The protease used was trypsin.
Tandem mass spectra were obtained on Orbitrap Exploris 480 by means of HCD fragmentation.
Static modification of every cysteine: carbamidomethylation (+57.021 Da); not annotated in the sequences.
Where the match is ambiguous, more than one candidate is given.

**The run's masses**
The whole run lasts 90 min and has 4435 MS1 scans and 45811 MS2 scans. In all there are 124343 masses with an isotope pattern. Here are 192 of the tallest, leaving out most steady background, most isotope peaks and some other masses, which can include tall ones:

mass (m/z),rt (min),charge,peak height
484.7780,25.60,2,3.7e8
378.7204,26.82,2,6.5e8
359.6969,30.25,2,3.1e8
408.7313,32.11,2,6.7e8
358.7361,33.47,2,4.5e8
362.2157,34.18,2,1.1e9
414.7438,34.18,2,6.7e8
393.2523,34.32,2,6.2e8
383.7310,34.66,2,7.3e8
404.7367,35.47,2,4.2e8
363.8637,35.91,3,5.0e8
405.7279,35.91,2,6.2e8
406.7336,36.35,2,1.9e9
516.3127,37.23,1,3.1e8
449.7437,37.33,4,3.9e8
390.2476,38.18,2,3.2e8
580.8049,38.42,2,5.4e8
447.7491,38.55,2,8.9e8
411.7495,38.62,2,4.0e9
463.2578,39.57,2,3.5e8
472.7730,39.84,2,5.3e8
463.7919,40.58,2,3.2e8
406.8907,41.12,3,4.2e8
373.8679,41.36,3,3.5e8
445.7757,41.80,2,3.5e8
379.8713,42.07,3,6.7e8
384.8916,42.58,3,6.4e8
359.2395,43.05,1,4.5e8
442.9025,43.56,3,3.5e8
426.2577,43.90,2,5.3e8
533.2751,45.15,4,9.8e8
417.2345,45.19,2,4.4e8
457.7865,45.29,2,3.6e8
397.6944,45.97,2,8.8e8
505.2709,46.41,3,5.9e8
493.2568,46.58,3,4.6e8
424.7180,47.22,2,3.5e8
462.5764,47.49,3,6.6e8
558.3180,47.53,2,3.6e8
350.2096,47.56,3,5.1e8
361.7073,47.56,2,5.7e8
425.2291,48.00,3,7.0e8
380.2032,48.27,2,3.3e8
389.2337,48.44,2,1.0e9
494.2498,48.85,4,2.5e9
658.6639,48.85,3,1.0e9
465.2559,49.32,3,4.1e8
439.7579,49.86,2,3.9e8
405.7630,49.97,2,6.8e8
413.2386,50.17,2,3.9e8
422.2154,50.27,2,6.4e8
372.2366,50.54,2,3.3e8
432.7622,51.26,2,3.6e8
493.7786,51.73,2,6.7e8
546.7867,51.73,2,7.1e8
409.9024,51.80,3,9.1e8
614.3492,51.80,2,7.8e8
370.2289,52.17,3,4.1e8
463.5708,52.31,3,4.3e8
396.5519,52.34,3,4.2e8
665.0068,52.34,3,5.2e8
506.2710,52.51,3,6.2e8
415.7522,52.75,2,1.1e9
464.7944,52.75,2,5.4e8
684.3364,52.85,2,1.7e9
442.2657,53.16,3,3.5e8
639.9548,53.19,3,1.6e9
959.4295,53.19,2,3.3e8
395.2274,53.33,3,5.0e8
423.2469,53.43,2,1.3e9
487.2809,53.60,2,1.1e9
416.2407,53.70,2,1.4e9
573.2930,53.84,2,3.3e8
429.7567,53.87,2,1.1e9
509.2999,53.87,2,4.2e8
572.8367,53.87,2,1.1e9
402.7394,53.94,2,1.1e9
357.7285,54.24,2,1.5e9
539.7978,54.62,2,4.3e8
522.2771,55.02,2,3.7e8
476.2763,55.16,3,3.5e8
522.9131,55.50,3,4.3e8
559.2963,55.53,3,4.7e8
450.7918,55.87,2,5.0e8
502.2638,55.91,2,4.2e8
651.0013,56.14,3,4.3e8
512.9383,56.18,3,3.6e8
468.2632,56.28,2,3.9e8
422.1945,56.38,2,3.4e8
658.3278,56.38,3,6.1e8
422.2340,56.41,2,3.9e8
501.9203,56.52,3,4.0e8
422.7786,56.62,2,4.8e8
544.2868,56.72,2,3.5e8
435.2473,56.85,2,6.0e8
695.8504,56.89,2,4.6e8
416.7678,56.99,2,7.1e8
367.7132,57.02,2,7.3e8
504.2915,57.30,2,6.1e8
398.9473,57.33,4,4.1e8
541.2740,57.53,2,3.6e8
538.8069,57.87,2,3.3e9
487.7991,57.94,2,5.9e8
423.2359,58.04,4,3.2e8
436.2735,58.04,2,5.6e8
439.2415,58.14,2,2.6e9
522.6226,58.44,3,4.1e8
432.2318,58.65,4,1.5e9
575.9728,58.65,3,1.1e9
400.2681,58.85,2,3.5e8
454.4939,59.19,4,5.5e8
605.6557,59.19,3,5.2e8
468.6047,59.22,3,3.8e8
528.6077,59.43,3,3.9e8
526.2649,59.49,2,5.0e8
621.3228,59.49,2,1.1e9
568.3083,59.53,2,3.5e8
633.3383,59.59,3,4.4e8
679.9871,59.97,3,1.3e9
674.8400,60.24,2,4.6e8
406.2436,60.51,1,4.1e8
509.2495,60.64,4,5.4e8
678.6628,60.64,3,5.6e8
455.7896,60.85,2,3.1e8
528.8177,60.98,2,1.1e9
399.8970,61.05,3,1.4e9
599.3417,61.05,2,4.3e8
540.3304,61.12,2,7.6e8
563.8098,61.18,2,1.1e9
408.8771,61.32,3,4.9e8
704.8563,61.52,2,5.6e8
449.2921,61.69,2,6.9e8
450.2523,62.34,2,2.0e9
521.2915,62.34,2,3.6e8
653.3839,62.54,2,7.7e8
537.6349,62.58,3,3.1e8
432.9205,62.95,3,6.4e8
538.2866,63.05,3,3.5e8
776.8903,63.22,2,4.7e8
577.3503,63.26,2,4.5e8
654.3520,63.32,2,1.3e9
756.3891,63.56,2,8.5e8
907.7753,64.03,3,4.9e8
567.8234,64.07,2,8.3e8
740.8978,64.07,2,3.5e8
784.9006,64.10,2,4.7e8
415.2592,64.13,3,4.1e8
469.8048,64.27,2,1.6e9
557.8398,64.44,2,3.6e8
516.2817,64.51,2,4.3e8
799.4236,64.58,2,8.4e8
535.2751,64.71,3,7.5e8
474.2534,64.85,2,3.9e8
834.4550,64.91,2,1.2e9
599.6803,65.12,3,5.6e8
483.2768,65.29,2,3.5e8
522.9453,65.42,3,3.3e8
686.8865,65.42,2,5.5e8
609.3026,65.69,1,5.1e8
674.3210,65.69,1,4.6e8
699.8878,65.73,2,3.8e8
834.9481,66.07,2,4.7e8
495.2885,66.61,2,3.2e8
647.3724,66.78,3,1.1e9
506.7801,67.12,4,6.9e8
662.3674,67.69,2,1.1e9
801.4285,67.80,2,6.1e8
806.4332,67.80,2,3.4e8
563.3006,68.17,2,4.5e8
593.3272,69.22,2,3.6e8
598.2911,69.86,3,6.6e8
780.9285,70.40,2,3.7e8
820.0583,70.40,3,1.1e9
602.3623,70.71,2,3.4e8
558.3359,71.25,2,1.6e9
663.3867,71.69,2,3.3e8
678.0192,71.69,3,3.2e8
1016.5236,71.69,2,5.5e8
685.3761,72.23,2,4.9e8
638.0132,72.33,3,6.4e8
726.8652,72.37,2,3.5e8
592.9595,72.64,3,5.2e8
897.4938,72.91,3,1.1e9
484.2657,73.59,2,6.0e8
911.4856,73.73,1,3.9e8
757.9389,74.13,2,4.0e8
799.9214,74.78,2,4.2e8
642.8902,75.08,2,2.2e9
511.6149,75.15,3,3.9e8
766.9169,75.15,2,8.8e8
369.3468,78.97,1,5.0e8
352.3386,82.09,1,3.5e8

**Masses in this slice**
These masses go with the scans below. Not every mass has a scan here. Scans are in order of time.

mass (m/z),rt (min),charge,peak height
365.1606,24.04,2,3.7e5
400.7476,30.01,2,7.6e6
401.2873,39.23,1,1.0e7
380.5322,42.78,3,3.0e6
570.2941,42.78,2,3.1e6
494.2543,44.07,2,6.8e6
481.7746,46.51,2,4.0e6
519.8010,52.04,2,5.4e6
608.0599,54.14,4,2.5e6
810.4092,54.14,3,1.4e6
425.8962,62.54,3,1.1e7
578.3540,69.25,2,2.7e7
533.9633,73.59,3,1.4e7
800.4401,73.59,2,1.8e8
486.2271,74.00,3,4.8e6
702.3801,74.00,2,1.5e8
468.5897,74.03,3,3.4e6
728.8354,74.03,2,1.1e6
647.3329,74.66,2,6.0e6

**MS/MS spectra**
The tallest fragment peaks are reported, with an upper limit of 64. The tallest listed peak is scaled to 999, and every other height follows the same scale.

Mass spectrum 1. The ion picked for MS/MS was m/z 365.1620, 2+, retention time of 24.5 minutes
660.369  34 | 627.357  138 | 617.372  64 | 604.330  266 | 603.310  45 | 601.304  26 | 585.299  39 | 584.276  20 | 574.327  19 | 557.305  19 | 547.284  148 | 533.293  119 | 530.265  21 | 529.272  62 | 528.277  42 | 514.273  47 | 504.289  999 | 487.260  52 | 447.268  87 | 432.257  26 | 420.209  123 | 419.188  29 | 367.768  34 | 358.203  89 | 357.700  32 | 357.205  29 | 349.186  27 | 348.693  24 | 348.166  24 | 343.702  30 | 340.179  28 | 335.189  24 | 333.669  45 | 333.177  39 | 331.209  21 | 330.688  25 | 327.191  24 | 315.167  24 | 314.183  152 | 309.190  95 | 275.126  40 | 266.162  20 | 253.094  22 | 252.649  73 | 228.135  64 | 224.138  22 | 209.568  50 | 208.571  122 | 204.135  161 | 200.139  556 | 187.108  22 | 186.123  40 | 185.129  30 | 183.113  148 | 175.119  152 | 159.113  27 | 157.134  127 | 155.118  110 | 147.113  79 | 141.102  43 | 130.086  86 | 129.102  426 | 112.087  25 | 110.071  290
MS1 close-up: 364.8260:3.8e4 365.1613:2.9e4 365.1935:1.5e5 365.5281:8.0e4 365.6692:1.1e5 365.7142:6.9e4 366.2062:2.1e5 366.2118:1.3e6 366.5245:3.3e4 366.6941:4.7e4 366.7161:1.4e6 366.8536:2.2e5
Ions assigned: nothing assigned
ID: unidentified

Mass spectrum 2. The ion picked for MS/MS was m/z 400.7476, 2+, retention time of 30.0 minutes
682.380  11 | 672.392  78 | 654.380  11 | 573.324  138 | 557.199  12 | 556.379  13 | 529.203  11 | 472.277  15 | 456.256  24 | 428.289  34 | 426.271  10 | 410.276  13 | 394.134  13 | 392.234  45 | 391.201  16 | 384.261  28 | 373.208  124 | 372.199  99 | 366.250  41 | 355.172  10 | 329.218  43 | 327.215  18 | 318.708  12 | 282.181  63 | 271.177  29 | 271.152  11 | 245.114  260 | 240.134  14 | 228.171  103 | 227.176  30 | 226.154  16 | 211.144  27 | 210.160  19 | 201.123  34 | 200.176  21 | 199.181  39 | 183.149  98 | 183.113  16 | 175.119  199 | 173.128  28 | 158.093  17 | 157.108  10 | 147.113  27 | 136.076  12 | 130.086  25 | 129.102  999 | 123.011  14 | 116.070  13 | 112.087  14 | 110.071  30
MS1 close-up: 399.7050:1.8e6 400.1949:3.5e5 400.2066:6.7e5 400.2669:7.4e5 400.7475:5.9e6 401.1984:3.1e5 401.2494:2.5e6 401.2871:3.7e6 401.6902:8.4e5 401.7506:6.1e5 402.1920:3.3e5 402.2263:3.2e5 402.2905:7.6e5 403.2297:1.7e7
Ions assigned: 129.102 -> y1-H2O | 573.324 -> y5 | 373.208 -> y3 | 228.171 -> b2 | 672.392 -> y6 | 392.234 -> precursor-NH3²⁺ | 329.218 -> b3 | 428.289 -> b4 | 147.113 -> y1 | 211.144 -> b2-NH3 | 130.086 -> y1-NH3 | 200.176 -> a2 | 210.160 -> b2-H2O | 472.277 -> y4 | 410.276 -> b4-H2O | 654.380 -> b6
ID: KVTVPEK
How sure: 0.98

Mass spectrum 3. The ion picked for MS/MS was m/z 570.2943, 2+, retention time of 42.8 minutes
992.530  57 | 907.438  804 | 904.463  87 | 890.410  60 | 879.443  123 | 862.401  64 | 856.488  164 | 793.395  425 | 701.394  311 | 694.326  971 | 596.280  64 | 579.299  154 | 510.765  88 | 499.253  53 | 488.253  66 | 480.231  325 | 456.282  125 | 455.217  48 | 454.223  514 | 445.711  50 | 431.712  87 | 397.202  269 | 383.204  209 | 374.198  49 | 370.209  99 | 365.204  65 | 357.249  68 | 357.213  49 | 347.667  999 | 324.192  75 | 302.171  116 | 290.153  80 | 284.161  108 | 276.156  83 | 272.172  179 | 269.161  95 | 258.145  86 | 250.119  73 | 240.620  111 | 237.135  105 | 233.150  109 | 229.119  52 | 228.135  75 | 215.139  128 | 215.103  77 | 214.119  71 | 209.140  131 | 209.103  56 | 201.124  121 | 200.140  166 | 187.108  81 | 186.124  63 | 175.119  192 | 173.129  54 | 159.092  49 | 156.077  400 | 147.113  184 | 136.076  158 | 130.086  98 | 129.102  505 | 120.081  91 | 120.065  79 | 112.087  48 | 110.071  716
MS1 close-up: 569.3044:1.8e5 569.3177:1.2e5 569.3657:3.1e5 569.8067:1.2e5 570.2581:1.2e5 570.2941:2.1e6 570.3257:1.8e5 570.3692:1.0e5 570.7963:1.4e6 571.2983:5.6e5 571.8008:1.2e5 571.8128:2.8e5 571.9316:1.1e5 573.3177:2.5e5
Ions assigned: 347.667 -> b6²⁺ | 694.326 -> b6 | 907.438 -> b8 | 110.071 -> immonium H | 454.223 -> b8²⁺ | 793.395 -> b7 | 480.231 -> b4 | 397.202 -> b7²⁺ | 200.140 -> int NL-CO | 579.299 -> b5 | 215.139 -> y2-H2O | 879.443 -> a8 | 233.150 -> y2 | 510.765 -> b9²⁺ | 187.108 -> int DV-CO | 290.153 -> b5²⁺ | 120.065 -> y1 | 215.103 -> int DV | 228.135 -> int NL | 214.119 -> int VN | 365.204 -> b3 | 186.124 -> int VN-CO | 890.410 -> b8-NH3 | 209.103 -> int AH | 445.711 -> b8-NH3²⁺ | 112.087 -> immonium R-NH3
ID: RAHDVDVNLT
How sure: 0.99

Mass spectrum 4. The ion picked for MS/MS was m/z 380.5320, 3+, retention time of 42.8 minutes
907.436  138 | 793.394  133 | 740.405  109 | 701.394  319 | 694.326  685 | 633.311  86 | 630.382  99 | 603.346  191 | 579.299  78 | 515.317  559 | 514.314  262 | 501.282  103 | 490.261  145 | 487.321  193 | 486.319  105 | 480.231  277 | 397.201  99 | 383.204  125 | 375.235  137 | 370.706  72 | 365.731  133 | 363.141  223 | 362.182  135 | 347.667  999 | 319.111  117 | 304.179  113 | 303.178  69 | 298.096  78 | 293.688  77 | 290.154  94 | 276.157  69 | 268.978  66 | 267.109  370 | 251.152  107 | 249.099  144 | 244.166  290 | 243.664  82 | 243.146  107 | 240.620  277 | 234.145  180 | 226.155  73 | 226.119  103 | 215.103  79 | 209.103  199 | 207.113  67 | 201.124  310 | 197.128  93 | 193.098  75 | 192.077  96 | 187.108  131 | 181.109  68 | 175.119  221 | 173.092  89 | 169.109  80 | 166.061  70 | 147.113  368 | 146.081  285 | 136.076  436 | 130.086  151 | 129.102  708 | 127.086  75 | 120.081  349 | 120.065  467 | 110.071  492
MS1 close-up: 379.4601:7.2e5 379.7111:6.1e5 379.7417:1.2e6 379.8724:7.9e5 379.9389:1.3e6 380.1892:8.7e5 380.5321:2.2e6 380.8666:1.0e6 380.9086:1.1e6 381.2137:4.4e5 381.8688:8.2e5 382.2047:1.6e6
The same neutral mass as scan 3, in a different charge state and at about the same time. The peaks in common include that scan's b5, b5²⁺, b6, b6²⁺, b7, b7²⁺, b8 and y1.
Ions assigned: 347.667 -> b6²⁺ | 694.326 -> b6 | 110.071 -> immonium H | 120.065 -> y1 | 480.231 -> b4 | 240.620 -> b4²⁺ | 907.436 -> b8 | 793.394 -> b7 | 397.201 -> b7²⁺ | 290.154 -> b5²⁺ | 579.299 -> b5
ID: RAHDVDVNLT
How sure: 0.99

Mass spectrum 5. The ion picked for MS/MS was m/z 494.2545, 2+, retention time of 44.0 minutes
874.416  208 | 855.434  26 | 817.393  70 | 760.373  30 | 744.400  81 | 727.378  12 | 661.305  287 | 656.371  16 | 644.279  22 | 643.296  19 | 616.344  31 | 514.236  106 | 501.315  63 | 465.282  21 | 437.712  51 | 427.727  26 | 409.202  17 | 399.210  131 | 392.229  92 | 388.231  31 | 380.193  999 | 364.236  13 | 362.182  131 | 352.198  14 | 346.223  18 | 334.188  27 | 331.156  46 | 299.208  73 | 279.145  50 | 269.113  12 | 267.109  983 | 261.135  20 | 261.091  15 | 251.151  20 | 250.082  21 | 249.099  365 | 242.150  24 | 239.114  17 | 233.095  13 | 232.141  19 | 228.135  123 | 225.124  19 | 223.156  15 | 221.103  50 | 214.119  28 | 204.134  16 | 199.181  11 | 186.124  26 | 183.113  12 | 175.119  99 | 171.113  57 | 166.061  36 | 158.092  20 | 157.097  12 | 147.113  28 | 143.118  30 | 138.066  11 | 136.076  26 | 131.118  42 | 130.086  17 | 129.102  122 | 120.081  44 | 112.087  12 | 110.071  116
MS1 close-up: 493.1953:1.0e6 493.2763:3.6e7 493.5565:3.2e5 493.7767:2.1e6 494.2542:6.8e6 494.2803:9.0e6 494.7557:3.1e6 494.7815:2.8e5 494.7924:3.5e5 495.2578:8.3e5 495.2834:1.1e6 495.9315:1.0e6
Ions assigned: 661.305 -> y5 | 874.416 -> y8 | 399.210 -> y3 | 228.135 -> b3 | 110.071 -> immonium H | 514.236 -> y4 | 175.119 -> y1 | 817.393 -> y7 | 171.113 -> b2 | 437.712 -> y8²⁺ | 331.156 -> y5²⁺ | 120.081 -> immonium F | 143.118 -> a2 | 760.373 -> y6 | 214.119 -> int GGV | 644.279 -> y5-NH3 | 158.092 -> y1-NH3 | 643.296 -> y5-H2O | 409.202 -> y7²⁺ | 112.087 -> immonium R-NH3
ID: LGGVFDSHR
How sure: 0.99

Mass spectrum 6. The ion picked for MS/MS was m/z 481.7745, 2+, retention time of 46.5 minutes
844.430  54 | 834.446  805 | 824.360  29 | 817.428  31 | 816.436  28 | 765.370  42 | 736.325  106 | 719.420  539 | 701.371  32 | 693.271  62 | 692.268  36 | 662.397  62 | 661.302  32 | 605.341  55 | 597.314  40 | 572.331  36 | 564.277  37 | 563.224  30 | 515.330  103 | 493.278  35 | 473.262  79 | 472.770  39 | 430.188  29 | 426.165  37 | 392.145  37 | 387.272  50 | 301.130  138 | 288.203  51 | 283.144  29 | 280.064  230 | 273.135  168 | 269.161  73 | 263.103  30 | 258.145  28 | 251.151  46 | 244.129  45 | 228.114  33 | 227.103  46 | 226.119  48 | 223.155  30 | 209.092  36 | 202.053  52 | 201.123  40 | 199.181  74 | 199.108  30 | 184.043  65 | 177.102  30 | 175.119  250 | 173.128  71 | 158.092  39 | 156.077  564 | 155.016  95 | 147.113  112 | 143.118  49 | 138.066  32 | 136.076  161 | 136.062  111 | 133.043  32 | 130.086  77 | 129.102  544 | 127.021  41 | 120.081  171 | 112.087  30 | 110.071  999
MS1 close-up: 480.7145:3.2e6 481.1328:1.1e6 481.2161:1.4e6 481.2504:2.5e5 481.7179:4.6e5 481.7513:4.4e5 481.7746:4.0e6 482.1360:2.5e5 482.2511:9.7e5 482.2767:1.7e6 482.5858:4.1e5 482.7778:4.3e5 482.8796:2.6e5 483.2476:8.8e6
Ions assigned: 834.446 -> y7 | 719.420 -> y6 | 175.119 -> y1 | 120.081 -> immonium F | 515.330 -> y4 | 473.262 -> precursor-NH3²⁺ | 662.397 -> y5 | 288.203 -> y2 | 387.272 -> y3 | 226.119 -> b2-H2O | 227.103 -> b2-NH3 | 244.129 -> b2 | 472.770 -> precursor-H2O²⁺ | 158.092 -> y1-NH3 | 817.428 -> y7-NH3 | 112.087 -> immonium R-NH3 | 816.436 -> y7-H2O
ID: KDGFQVLR
How sure: 0.99

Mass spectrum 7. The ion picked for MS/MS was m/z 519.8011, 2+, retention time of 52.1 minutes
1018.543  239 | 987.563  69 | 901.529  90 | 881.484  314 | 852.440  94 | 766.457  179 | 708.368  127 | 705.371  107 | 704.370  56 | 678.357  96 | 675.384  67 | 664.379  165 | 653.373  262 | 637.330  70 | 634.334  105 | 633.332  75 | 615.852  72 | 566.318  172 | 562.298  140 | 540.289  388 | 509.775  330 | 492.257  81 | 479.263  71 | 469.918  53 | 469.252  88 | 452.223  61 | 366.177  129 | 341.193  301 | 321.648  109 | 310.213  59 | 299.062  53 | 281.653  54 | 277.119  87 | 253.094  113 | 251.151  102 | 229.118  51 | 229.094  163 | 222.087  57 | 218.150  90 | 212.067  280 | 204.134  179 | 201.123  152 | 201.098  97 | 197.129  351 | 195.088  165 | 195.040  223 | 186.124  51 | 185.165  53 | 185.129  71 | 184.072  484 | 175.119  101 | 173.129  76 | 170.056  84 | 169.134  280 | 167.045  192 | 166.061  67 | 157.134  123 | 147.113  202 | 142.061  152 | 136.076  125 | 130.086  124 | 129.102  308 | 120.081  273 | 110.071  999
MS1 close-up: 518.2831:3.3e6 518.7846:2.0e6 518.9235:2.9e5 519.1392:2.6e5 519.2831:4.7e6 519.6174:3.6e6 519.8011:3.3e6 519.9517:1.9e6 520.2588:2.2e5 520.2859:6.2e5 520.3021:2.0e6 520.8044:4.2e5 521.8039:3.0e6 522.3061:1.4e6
Ions assigned: 110.071 -> immonium H | 129.102 -> y1-H2O | 147.113 -> y1 | 195.088 -> b2 | 201.123 -> y2-NH3 | 708.368 -> b7 | 130.086 -> y1-NH3 | 901.529 -> y9 | 218.150 -> y2 | 637.330 -> b6
ID: HGLTIDALAK
How sure: 0.99

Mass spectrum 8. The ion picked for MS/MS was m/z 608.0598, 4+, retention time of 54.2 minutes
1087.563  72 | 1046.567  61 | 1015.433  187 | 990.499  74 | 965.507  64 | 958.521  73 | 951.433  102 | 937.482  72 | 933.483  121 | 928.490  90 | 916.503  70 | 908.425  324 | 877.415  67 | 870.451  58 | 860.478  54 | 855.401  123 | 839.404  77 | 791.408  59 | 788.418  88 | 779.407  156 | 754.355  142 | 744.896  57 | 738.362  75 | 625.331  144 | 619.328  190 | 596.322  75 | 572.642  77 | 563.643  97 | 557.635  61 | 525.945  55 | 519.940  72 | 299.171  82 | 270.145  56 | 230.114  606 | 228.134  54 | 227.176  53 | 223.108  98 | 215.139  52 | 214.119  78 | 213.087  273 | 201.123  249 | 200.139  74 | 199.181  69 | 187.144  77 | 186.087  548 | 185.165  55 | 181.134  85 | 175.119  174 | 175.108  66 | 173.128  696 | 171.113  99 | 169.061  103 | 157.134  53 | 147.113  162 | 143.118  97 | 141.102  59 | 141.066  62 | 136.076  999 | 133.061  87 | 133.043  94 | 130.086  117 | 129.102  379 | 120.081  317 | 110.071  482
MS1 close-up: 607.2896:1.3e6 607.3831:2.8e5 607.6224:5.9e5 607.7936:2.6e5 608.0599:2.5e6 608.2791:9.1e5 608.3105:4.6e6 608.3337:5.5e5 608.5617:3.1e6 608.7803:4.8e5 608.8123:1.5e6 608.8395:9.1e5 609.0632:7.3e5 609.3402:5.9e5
Ions assigned: 136.076 -> immonium Y | 230.114 -> y2 | 186.087 -> b2 | 110.071 -> immonium H | 213.087 -> y2-NH3 | 625.331 -> b17³⁺ | 169.061 -> b2-NH3 | 928.490 -> b17-H2O²⁺ | 133.061 -> y1 | 299.171 -> b3 | 572.642 -> b15³⁺ | 596.322 -> b16³⁺
ID: ANLPYHVIHIHPVSHASYYPN
How sure: 0.90

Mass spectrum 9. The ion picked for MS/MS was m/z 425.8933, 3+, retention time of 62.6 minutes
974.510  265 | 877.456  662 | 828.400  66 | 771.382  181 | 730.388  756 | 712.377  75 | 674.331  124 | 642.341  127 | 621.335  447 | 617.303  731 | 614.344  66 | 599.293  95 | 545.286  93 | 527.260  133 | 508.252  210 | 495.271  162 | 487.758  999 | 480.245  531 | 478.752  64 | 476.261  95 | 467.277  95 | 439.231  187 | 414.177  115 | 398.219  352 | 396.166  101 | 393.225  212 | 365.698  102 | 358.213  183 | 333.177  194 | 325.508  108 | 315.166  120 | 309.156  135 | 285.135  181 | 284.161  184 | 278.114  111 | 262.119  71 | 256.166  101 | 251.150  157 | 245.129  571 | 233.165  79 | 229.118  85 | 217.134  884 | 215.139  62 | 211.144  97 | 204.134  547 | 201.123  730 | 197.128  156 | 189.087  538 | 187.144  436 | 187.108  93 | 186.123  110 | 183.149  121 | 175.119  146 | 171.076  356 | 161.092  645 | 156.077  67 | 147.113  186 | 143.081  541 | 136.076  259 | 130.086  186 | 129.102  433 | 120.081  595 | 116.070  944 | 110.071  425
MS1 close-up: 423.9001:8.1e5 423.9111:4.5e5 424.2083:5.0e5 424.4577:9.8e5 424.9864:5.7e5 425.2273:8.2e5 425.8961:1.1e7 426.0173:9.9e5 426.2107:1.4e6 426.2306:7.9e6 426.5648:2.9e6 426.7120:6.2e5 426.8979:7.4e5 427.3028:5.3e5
Ions assigned: 487.758 -> y8²⁺ | 217.134 -> int PF-CO | 730.388 -> y6 | 617.303 -> y5 | 877.456 -> y7 | 161.092 -> a2 | 120.081 -> immonium F | 245.129 -> int PF | 204.134 -> y2 | 189.087 -> b2 | 480.245 -> y4 | 187.144 -> int TL-CO | 129.102 -> y1-H2O | 110.071 -> immonium H | 171.076 -> b2-H2O | 398.219 -> int FLH | 974.510 -> y8 | 333.177 -> y3 | 439.231 -> y7²⁺ | 147.113 -> y1 | 130.086 -> y1-NH3 | 284.161 -> b3-H2O | 358.213 -> int LPF | 285.135 -> int HF | 771.382 -> int PFLHFE | 495.271 -> int PFLH | 251.150 -> int LH | 197.128 -> int TL-H2O | 309.156 -> y5²⁺ | 527.260 -> int LHFE | 642.341 -> int PFLHF | 183.149 -> int LP-CO | 315.166 -> y3-H2O | 414.177 -> int HFE | 186.123 -> y2-H2O | 325.508 -> y8³⁺ | 365.698 -> y6²⁺ | 396.166 -> int HFE-H2O | 211.144 -> int LP | 599.293 -> y5-H2O | 187.108 -> y2-NH3 | 545.286 -> int FLHF | 712.377 -> y6-H2O | 478.752 -> y8-H2O²⁺ | 215.139 -> int TL
ID: STLPFLHFEGK
How sure: 0.90

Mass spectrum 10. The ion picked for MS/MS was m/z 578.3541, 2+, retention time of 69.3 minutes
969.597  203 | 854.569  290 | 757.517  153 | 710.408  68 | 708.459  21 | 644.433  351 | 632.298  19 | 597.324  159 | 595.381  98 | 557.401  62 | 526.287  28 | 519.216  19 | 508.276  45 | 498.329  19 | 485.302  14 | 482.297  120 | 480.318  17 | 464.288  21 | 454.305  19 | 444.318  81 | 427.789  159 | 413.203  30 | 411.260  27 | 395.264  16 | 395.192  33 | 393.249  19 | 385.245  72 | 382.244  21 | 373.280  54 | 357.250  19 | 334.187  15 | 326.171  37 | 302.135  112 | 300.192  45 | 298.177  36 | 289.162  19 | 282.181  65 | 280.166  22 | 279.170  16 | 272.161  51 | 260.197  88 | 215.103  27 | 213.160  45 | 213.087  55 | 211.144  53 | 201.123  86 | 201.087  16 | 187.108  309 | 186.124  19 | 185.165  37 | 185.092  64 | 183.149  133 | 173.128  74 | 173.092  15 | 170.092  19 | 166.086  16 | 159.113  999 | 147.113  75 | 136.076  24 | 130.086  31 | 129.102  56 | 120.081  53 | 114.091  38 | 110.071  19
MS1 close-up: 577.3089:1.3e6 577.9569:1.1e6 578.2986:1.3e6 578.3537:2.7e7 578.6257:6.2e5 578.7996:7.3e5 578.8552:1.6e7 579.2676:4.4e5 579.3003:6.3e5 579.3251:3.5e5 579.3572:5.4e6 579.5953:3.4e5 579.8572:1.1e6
Ions assigned: 159.113 -> a2 | 644.433 -> y6 | 187.108 -> b2 | 854.569 -> y8 | 969.597 -> y9 | 427.789 -> y8²⁺ | 757.517 -> y7 | 183.149 -> int PI-CO | 482.297 -> int PISLA | 302.135 -> b3 | 595.381 -> int PISLAI | 260.197 -> y2 | 201.123 -> int IS | 444.318 -> y4 | 147.113 -> y1 | 173.128 -> int IS-CO | 385.245 -> int ISLA | 185.092 -> int DP-CO | 557.401 -> y5 | 129.102 -> y1-H2O | 213.087 -> int DP | 373.280 -> y3 | 211.144 -> int PI | 272.161 -> int SLA | 326.171 -> int DPI | 298.177 -> int PIS | 130.086 -> y1-NH3 | 413.203 -> int DPIS | 411.260 -> int PISL | 215.103 -> int VD | 280.166 -> int PIS-H2O | 485.302 -> y9²⁺
ID: SVDPISLAILK
How sure: 0.99

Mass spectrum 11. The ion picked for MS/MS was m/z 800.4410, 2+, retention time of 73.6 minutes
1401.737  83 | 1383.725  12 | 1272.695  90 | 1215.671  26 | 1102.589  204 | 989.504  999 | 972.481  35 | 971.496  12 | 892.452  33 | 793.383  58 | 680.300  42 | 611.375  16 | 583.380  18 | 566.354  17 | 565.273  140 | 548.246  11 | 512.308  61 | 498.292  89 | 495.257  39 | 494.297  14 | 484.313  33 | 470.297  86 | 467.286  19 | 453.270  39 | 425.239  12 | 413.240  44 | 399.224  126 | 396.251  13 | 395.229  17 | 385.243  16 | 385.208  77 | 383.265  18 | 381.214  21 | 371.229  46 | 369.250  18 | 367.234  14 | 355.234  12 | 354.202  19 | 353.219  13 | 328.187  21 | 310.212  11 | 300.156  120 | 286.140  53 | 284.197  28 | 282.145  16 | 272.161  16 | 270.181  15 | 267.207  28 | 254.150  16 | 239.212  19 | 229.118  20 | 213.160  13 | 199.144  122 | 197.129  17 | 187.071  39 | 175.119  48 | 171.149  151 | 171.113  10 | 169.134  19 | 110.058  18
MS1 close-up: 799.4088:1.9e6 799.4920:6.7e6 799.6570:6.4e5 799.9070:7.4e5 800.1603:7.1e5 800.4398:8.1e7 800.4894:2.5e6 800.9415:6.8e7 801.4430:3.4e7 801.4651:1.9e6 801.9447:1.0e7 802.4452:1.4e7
Ions assigned: 989.504 -> y8 | 1102.589 -> y9 | 171.149 -> a2 | 565.273 -> y4 | 399.224 -> int VEGL | 199.144 -> b2 | 300.156 -> int EGL | 1272.695 -> y11 | 498.292 -> b5 | 470.297 -> a5 | 1401.737 -> y12 | 385.208 -> b4 | 793.383 -> y6 | 286.140 -> int VEG | 175.119 -> y1 | 413.240 -> int EGLL | 680.300 -> y5 | 187.071 -> int EG | 495.257 -> y8²⁺ | 972.481 -> y8-NH3 | 892.452 -> y7 | 284.197 -> int GLL | 1215.671 -> y10 | 328.187 -> b3 | 229.118 -> int VE | 169.134 -> int PV-CO | 583.380 -> a6 | 197.129 -> int PV | 611.375 -> b6 | 282.145 -> int EGL-H2O | 213.160 -> int VL | 971.496 -> y8-H2O | 425.239 -> int PVLD | 1383.725 -> y12-H2O | 548.246 -> y4-NH3 | 310.212 -> int LPV | 171.113 -> int GL
ID: VVEGLLPVLDNFER
How sure: 0.99

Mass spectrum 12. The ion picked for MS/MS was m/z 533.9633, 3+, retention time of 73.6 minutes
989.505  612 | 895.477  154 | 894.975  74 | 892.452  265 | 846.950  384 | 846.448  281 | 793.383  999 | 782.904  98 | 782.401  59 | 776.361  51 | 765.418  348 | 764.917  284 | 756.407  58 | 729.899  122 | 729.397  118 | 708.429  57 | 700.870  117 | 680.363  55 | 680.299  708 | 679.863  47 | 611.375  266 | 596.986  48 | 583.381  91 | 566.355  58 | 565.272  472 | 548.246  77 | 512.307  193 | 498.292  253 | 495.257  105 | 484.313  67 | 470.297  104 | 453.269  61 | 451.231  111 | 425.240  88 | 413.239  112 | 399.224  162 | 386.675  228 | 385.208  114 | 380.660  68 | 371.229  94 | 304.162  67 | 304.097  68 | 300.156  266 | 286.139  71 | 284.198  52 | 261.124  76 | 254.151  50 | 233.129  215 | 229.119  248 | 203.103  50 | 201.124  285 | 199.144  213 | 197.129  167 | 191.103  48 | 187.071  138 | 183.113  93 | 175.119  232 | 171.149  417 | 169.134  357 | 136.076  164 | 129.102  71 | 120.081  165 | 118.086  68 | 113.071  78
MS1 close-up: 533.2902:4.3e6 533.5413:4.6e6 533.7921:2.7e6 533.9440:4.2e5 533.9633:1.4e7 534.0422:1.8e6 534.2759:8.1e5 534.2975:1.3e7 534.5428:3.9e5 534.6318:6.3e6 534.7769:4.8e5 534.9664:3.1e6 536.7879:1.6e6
The same neutral mass as scan 11, in a different charge state and at about the same time. The peaks in common include scan 11's b6, y1, y4, y5, y6, y7, y8 and y8²⁺.
Ions assigned: 793.383 -> y6 | 680.299 -> y5 | 989.505 -> y8 | 565.272 -> y4 | 171.149 -> a2 | 169.134 -> int PV-CO | 201.124 -> int VE-CO | 611.375 -> b6 | 300.156 -> int EGL | 892.452 -> y7 | 498.292 -> b5 | 229.119 -> int VE | 175.119 -> y1 | 199.144 -> b2 | 197.129 -> int PV | 120.081 -> immonium F | 399.224 -> int VEGL | 187.071 -> int EG | 385.208 -> b4 | 413.239 -> int EGLL | 451.231 -> y3 | 495.257 -> y8²⁺ | 470.297 -> a5 | 583.381 -> a6 | 425.240 -> int PVLD | 548.246 -> y4-NH3 | 286.139 -> int VEG | 304.162 -> y2 | 708.429 -> b7 | 284.198 -> int GLL | 776.361 -> y6-NH3
ID: VVEGLLPVLDNFER
How sure: 0.99

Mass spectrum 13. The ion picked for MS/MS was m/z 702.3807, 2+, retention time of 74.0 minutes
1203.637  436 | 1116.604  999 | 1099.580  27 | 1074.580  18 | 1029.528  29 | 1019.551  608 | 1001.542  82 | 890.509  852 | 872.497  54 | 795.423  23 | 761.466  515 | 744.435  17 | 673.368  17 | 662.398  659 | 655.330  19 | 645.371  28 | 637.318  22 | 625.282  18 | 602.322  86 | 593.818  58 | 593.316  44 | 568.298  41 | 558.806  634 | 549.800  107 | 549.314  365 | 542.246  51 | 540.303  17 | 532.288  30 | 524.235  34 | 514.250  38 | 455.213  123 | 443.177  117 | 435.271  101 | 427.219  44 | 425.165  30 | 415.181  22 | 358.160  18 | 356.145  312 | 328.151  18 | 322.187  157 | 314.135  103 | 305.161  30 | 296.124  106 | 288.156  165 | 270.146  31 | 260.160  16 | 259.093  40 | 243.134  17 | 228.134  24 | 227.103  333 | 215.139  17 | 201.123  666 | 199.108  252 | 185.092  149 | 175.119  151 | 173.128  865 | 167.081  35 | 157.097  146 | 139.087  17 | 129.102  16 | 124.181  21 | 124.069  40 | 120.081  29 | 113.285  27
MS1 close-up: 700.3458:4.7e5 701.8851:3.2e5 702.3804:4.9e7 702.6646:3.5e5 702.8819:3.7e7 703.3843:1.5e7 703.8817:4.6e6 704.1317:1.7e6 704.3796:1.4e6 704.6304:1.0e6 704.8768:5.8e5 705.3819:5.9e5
Ions assigned: 1116.604 -> y9 | 173.128 -> a2 | 890.509 -> y7 | 201.123 -> b2 | 662.398 -> y5 | 558.806 -> y9²⁺ | 1019.551 -> y8 | 761.466 -> y6 | 1203.637 -> y10 | 549.314 -> y4 | 227.103 -> int PE | 356.145 -> int PEE | 199.108 -> int PE-CO | 288.156 -> b3 | 322.187 -> y2 | 175.119 -> y1 | 185.092 -> int SP | 157.097 -> int SP-CO | 455.213 -> int PEEV | 443.177 -> int SPEE | 549.800 -> y9-H2O²⁺ | 296.124 -> int SPE-H2O | 314.135 -> int SPE | 435.271 -> y3 | 602.322 -> y10²⁺ | 1001.542 -> y8-H2O | 593.818 -> y10-H2O²⁺ 13C | 872.497 -> y7-H2O | 593.316 -> y10-H2O²⁺ | 427.219 -> int LSPE | 568.298 -> int PEEVL | 259.093 -> int EE | 514.250 -> b5 | 167.081 -> int SP-H2O | 270.146 -> b3-H2O | 305.161 -> y2-NH3 | 532.288 -> y4-NH3 | 120.081 -> immonium F | 645.371 -> y5-NH3 | 1099.580 -> y9-NH3 | 228.134 -> int LN | 358.160 -> int EEV | 625.282 -> b6-H2O | 744.435 -> y6-NH3 | 260.160 -> a3
ID: SLSPEEVLNIFR
How sure: 0.99

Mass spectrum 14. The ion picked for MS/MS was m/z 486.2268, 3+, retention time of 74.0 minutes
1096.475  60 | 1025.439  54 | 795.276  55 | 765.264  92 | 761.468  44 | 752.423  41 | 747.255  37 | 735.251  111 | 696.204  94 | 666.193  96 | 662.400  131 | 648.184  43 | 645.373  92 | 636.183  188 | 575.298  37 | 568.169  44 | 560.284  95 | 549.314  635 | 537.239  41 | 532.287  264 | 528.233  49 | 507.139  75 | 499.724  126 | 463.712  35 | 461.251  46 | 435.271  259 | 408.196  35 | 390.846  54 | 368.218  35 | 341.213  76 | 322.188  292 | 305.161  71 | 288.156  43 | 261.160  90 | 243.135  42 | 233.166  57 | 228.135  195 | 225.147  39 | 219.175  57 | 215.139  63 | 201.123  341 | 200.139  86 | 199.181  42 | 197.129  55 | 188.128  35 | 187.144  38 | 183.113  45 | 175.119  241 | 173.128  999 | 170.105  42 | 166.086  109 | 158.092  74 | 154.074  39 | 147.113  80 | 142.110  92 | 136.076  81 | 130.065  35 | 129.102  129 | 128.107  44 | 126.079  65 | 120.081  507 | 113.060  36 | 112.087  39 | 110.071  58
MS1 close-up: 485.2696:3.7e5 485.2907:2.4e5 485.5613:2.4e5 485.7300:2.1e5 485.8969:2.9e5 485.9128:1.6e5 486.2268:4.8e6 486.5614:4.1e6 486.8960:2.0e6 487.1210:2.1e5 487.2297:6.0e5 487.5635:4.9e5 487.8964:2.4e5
Compared with scan 13, this peptide measures about 52.91 Da heavier. Recurring here: scan 13's b2, b3, y1, y2, y3, y4, y5 and y6.
Ions assigned: 173.128 -> a2 | 549.314 -> y4 | 120.081 -> immonium F | 201.123 -> b2 | 322.188 -> y2 | 532.287 -> y4-NH3 | 435.271 -> y3 | 175.119 -> y1 | 228.135 -> int LN | 662.400 -> y5 | 735.251 -> int PE[Cation:Fe]EVLN | 696.204 -> b6 | 645.373 -> y5-NH3 | 261.160 -> int IF | 200.139 -> int LN-CO | 158.092 -> y1-NH3 | 305.161 -> y2-NH3 | 233.166 -> int IF-CO | 795.276 -> b7 | 183.113 -> b2-H2O | 761.468 -> y6 | 288.156 -> b3 | 112.087 -> immonium R-NH3
ID: SLSPEEVLNIFR with an iron(III) ion in place of three protons (+52.911 Da); the site is not settled
How sure: 0.90

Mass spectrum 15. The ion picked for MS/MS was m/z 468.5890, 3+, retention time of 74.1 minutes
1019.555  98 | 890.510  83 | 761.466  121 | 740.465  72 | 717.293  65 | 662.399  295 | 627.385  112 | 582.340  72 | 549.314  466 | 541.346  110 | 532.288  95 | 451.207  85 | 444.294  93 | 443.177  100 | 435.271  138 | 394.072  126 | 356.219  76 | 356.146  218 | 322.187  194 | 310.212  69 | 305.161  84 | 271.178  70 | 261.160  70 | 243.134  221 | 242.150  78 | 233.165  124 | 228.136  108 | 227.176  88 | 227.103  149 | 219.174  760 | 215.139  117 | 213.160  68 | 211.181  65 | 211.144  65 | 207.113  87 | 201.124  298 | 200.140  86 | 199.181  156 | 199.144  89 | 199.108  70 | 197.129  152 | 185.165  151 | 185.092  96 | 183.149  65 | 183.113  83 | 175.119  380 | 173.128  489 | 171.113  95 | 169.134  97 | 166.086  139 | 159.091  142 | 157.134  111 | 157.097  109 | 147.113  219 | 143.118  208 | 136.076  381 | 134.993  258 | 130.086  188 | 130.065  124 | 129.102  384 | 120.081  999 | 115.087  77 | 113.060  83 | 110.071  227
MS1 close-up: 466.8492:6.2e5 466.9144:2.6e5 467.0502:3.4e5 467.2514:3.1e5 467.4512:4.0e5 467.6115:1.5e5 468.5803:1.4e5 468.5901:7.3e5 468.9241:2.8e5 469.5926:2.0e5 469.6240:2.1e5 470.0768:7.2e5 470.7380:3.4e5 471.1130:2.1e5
The same neutral mass as scan 13, at another charge and at about the same time. The peaks in common include scan 13's y1, y2, y3, y4, y5, y6, y7 and y8.
Ions assigned: 120.081 -> immonium F | 173.128 -> a2 | 549.314 -> y4 | 175.119 -> y1 | 201.124 -> b2 | 662.399 -> y5 | 356.146 -> int PEE | 322.187 -> y2 | 435.271 -> y3 | 761.466 -> y6 | 443.177 -> int SPEE | 1019.555 -> y8 | 532.288 -> y4-NH3 | 305.161 -> y2-NH3 | 183.113 -> b2-H2O | 890.510 -> y7
ID: SLSPEEVLNIFR
How sure: 0.99

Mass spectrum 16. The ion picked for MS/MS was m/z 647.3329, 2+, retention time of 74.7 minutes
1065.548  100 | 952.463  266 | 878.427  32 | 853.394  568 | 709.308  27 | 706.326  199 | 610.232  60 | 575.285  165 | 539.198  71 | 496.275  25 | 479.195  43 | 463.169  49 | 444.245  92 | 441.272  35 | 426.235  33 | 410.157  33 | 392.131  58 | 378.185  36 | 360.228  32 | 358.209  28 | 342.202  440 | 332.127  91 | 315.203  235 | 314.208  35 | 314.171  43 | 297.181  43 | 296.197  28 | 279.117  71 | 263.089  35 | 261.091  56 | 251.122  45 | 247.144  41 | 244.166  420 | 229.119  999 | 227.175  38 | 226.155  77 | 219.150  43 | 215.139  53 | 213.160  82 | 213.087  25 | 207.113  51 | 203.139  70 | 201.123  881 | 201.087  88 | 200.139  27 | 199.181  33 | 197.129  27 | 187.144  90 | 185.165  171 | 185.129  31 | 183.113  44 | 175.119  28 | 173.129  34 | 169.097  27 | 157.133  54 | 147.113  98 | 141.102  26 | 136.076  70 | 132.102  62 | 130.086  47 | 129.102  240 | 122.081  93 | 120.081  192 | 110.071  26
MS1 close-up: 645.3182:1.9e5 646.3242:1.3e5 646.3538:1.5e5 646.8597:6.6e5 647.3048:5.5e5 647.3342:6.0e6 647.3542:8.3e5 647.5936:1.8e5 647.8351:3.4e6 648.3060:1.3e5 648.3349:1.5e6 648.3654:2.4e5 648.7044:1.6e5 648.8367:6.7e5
Ions assigned: 229.119 -> b2 | 201.123 -> a2 | 853.394 -> y7 | 342.202 -> b3 | 244.166 -> y2 | 952.463 -> y8 | 129.102 -> y1-H2O | 315.203 -> y3 | 706.326 -> y6 | 120.081 -> immonium F | 185.165 -> int LV-CO | 575.285 -> y5 | 1065.548 -> y9 | 147.113 -> y1 | 444.245 -> y4 | 332.127 -> int MEA | 201.087 -> int EA | 213.160 -> int LV | 226.155 -> y2-H2O | 279.117 -> int FM | 539.198 -> int FMME | 392.131 -> int MME | 261.091 -> int ME | 463.169 -> int MMEA | 130.086 -> y1-NH3 | 251.122 -> int FM-CO | 219.150 -> int VF-CO | 247.144 -> int VF | 227.175 -> int LL | 378.185 -> int VFM | 441.272 -> b4 | 314.208 -> a3 | 263.089 -> int MM | 199.181 -> int LL-CO | 426.235 -> y4-H2O | 410.157 -> int FMM | 360.228 -> int LVF | 169.097 -> int AP | 141.102 -> int AP-CO
ID: DLLVFMMEAPK
How sure: 0.99

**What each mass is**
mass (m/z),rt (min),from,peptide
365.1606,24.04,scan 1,no label
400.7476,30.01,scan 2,KVTVPEK
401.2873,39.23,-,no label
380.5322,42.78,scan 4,RAHDVDVNLT
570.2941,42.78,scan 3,RAHDVDVNLT
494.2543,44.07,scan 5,LGGVFDSHR
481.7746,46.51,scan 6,KDGFQVLR
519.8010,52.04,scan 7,HGLTIDALAK
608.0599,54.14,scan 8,ANLPYHVIHIHPVSHASYYPN
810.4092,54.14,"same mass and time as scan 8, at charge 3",ANLPYHVIHIHPVSHASYYPN
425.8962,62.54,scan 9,STLPFLHFEGK
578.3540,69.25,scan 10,SVDPISLAILK
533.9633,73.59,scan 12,VVEGLLPVLDNFER
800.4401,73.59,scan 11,VVEGLLPVLDNFER
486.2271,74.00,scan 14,SLSPEEVLNIFR with an iron(III) ion in place of three protons (+52.911 Da); the site is not settled
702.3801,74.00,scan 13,SLSPEEVLNIFR
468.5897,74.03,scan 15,SLSPEEVLNIFR
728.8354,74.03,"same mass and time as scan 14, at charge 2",SLSPEEVLNIFR with an iron(III) ion in place of three protons (+52.911 Da); the site is not settled
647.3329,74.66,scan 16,DLLVFMMEAPK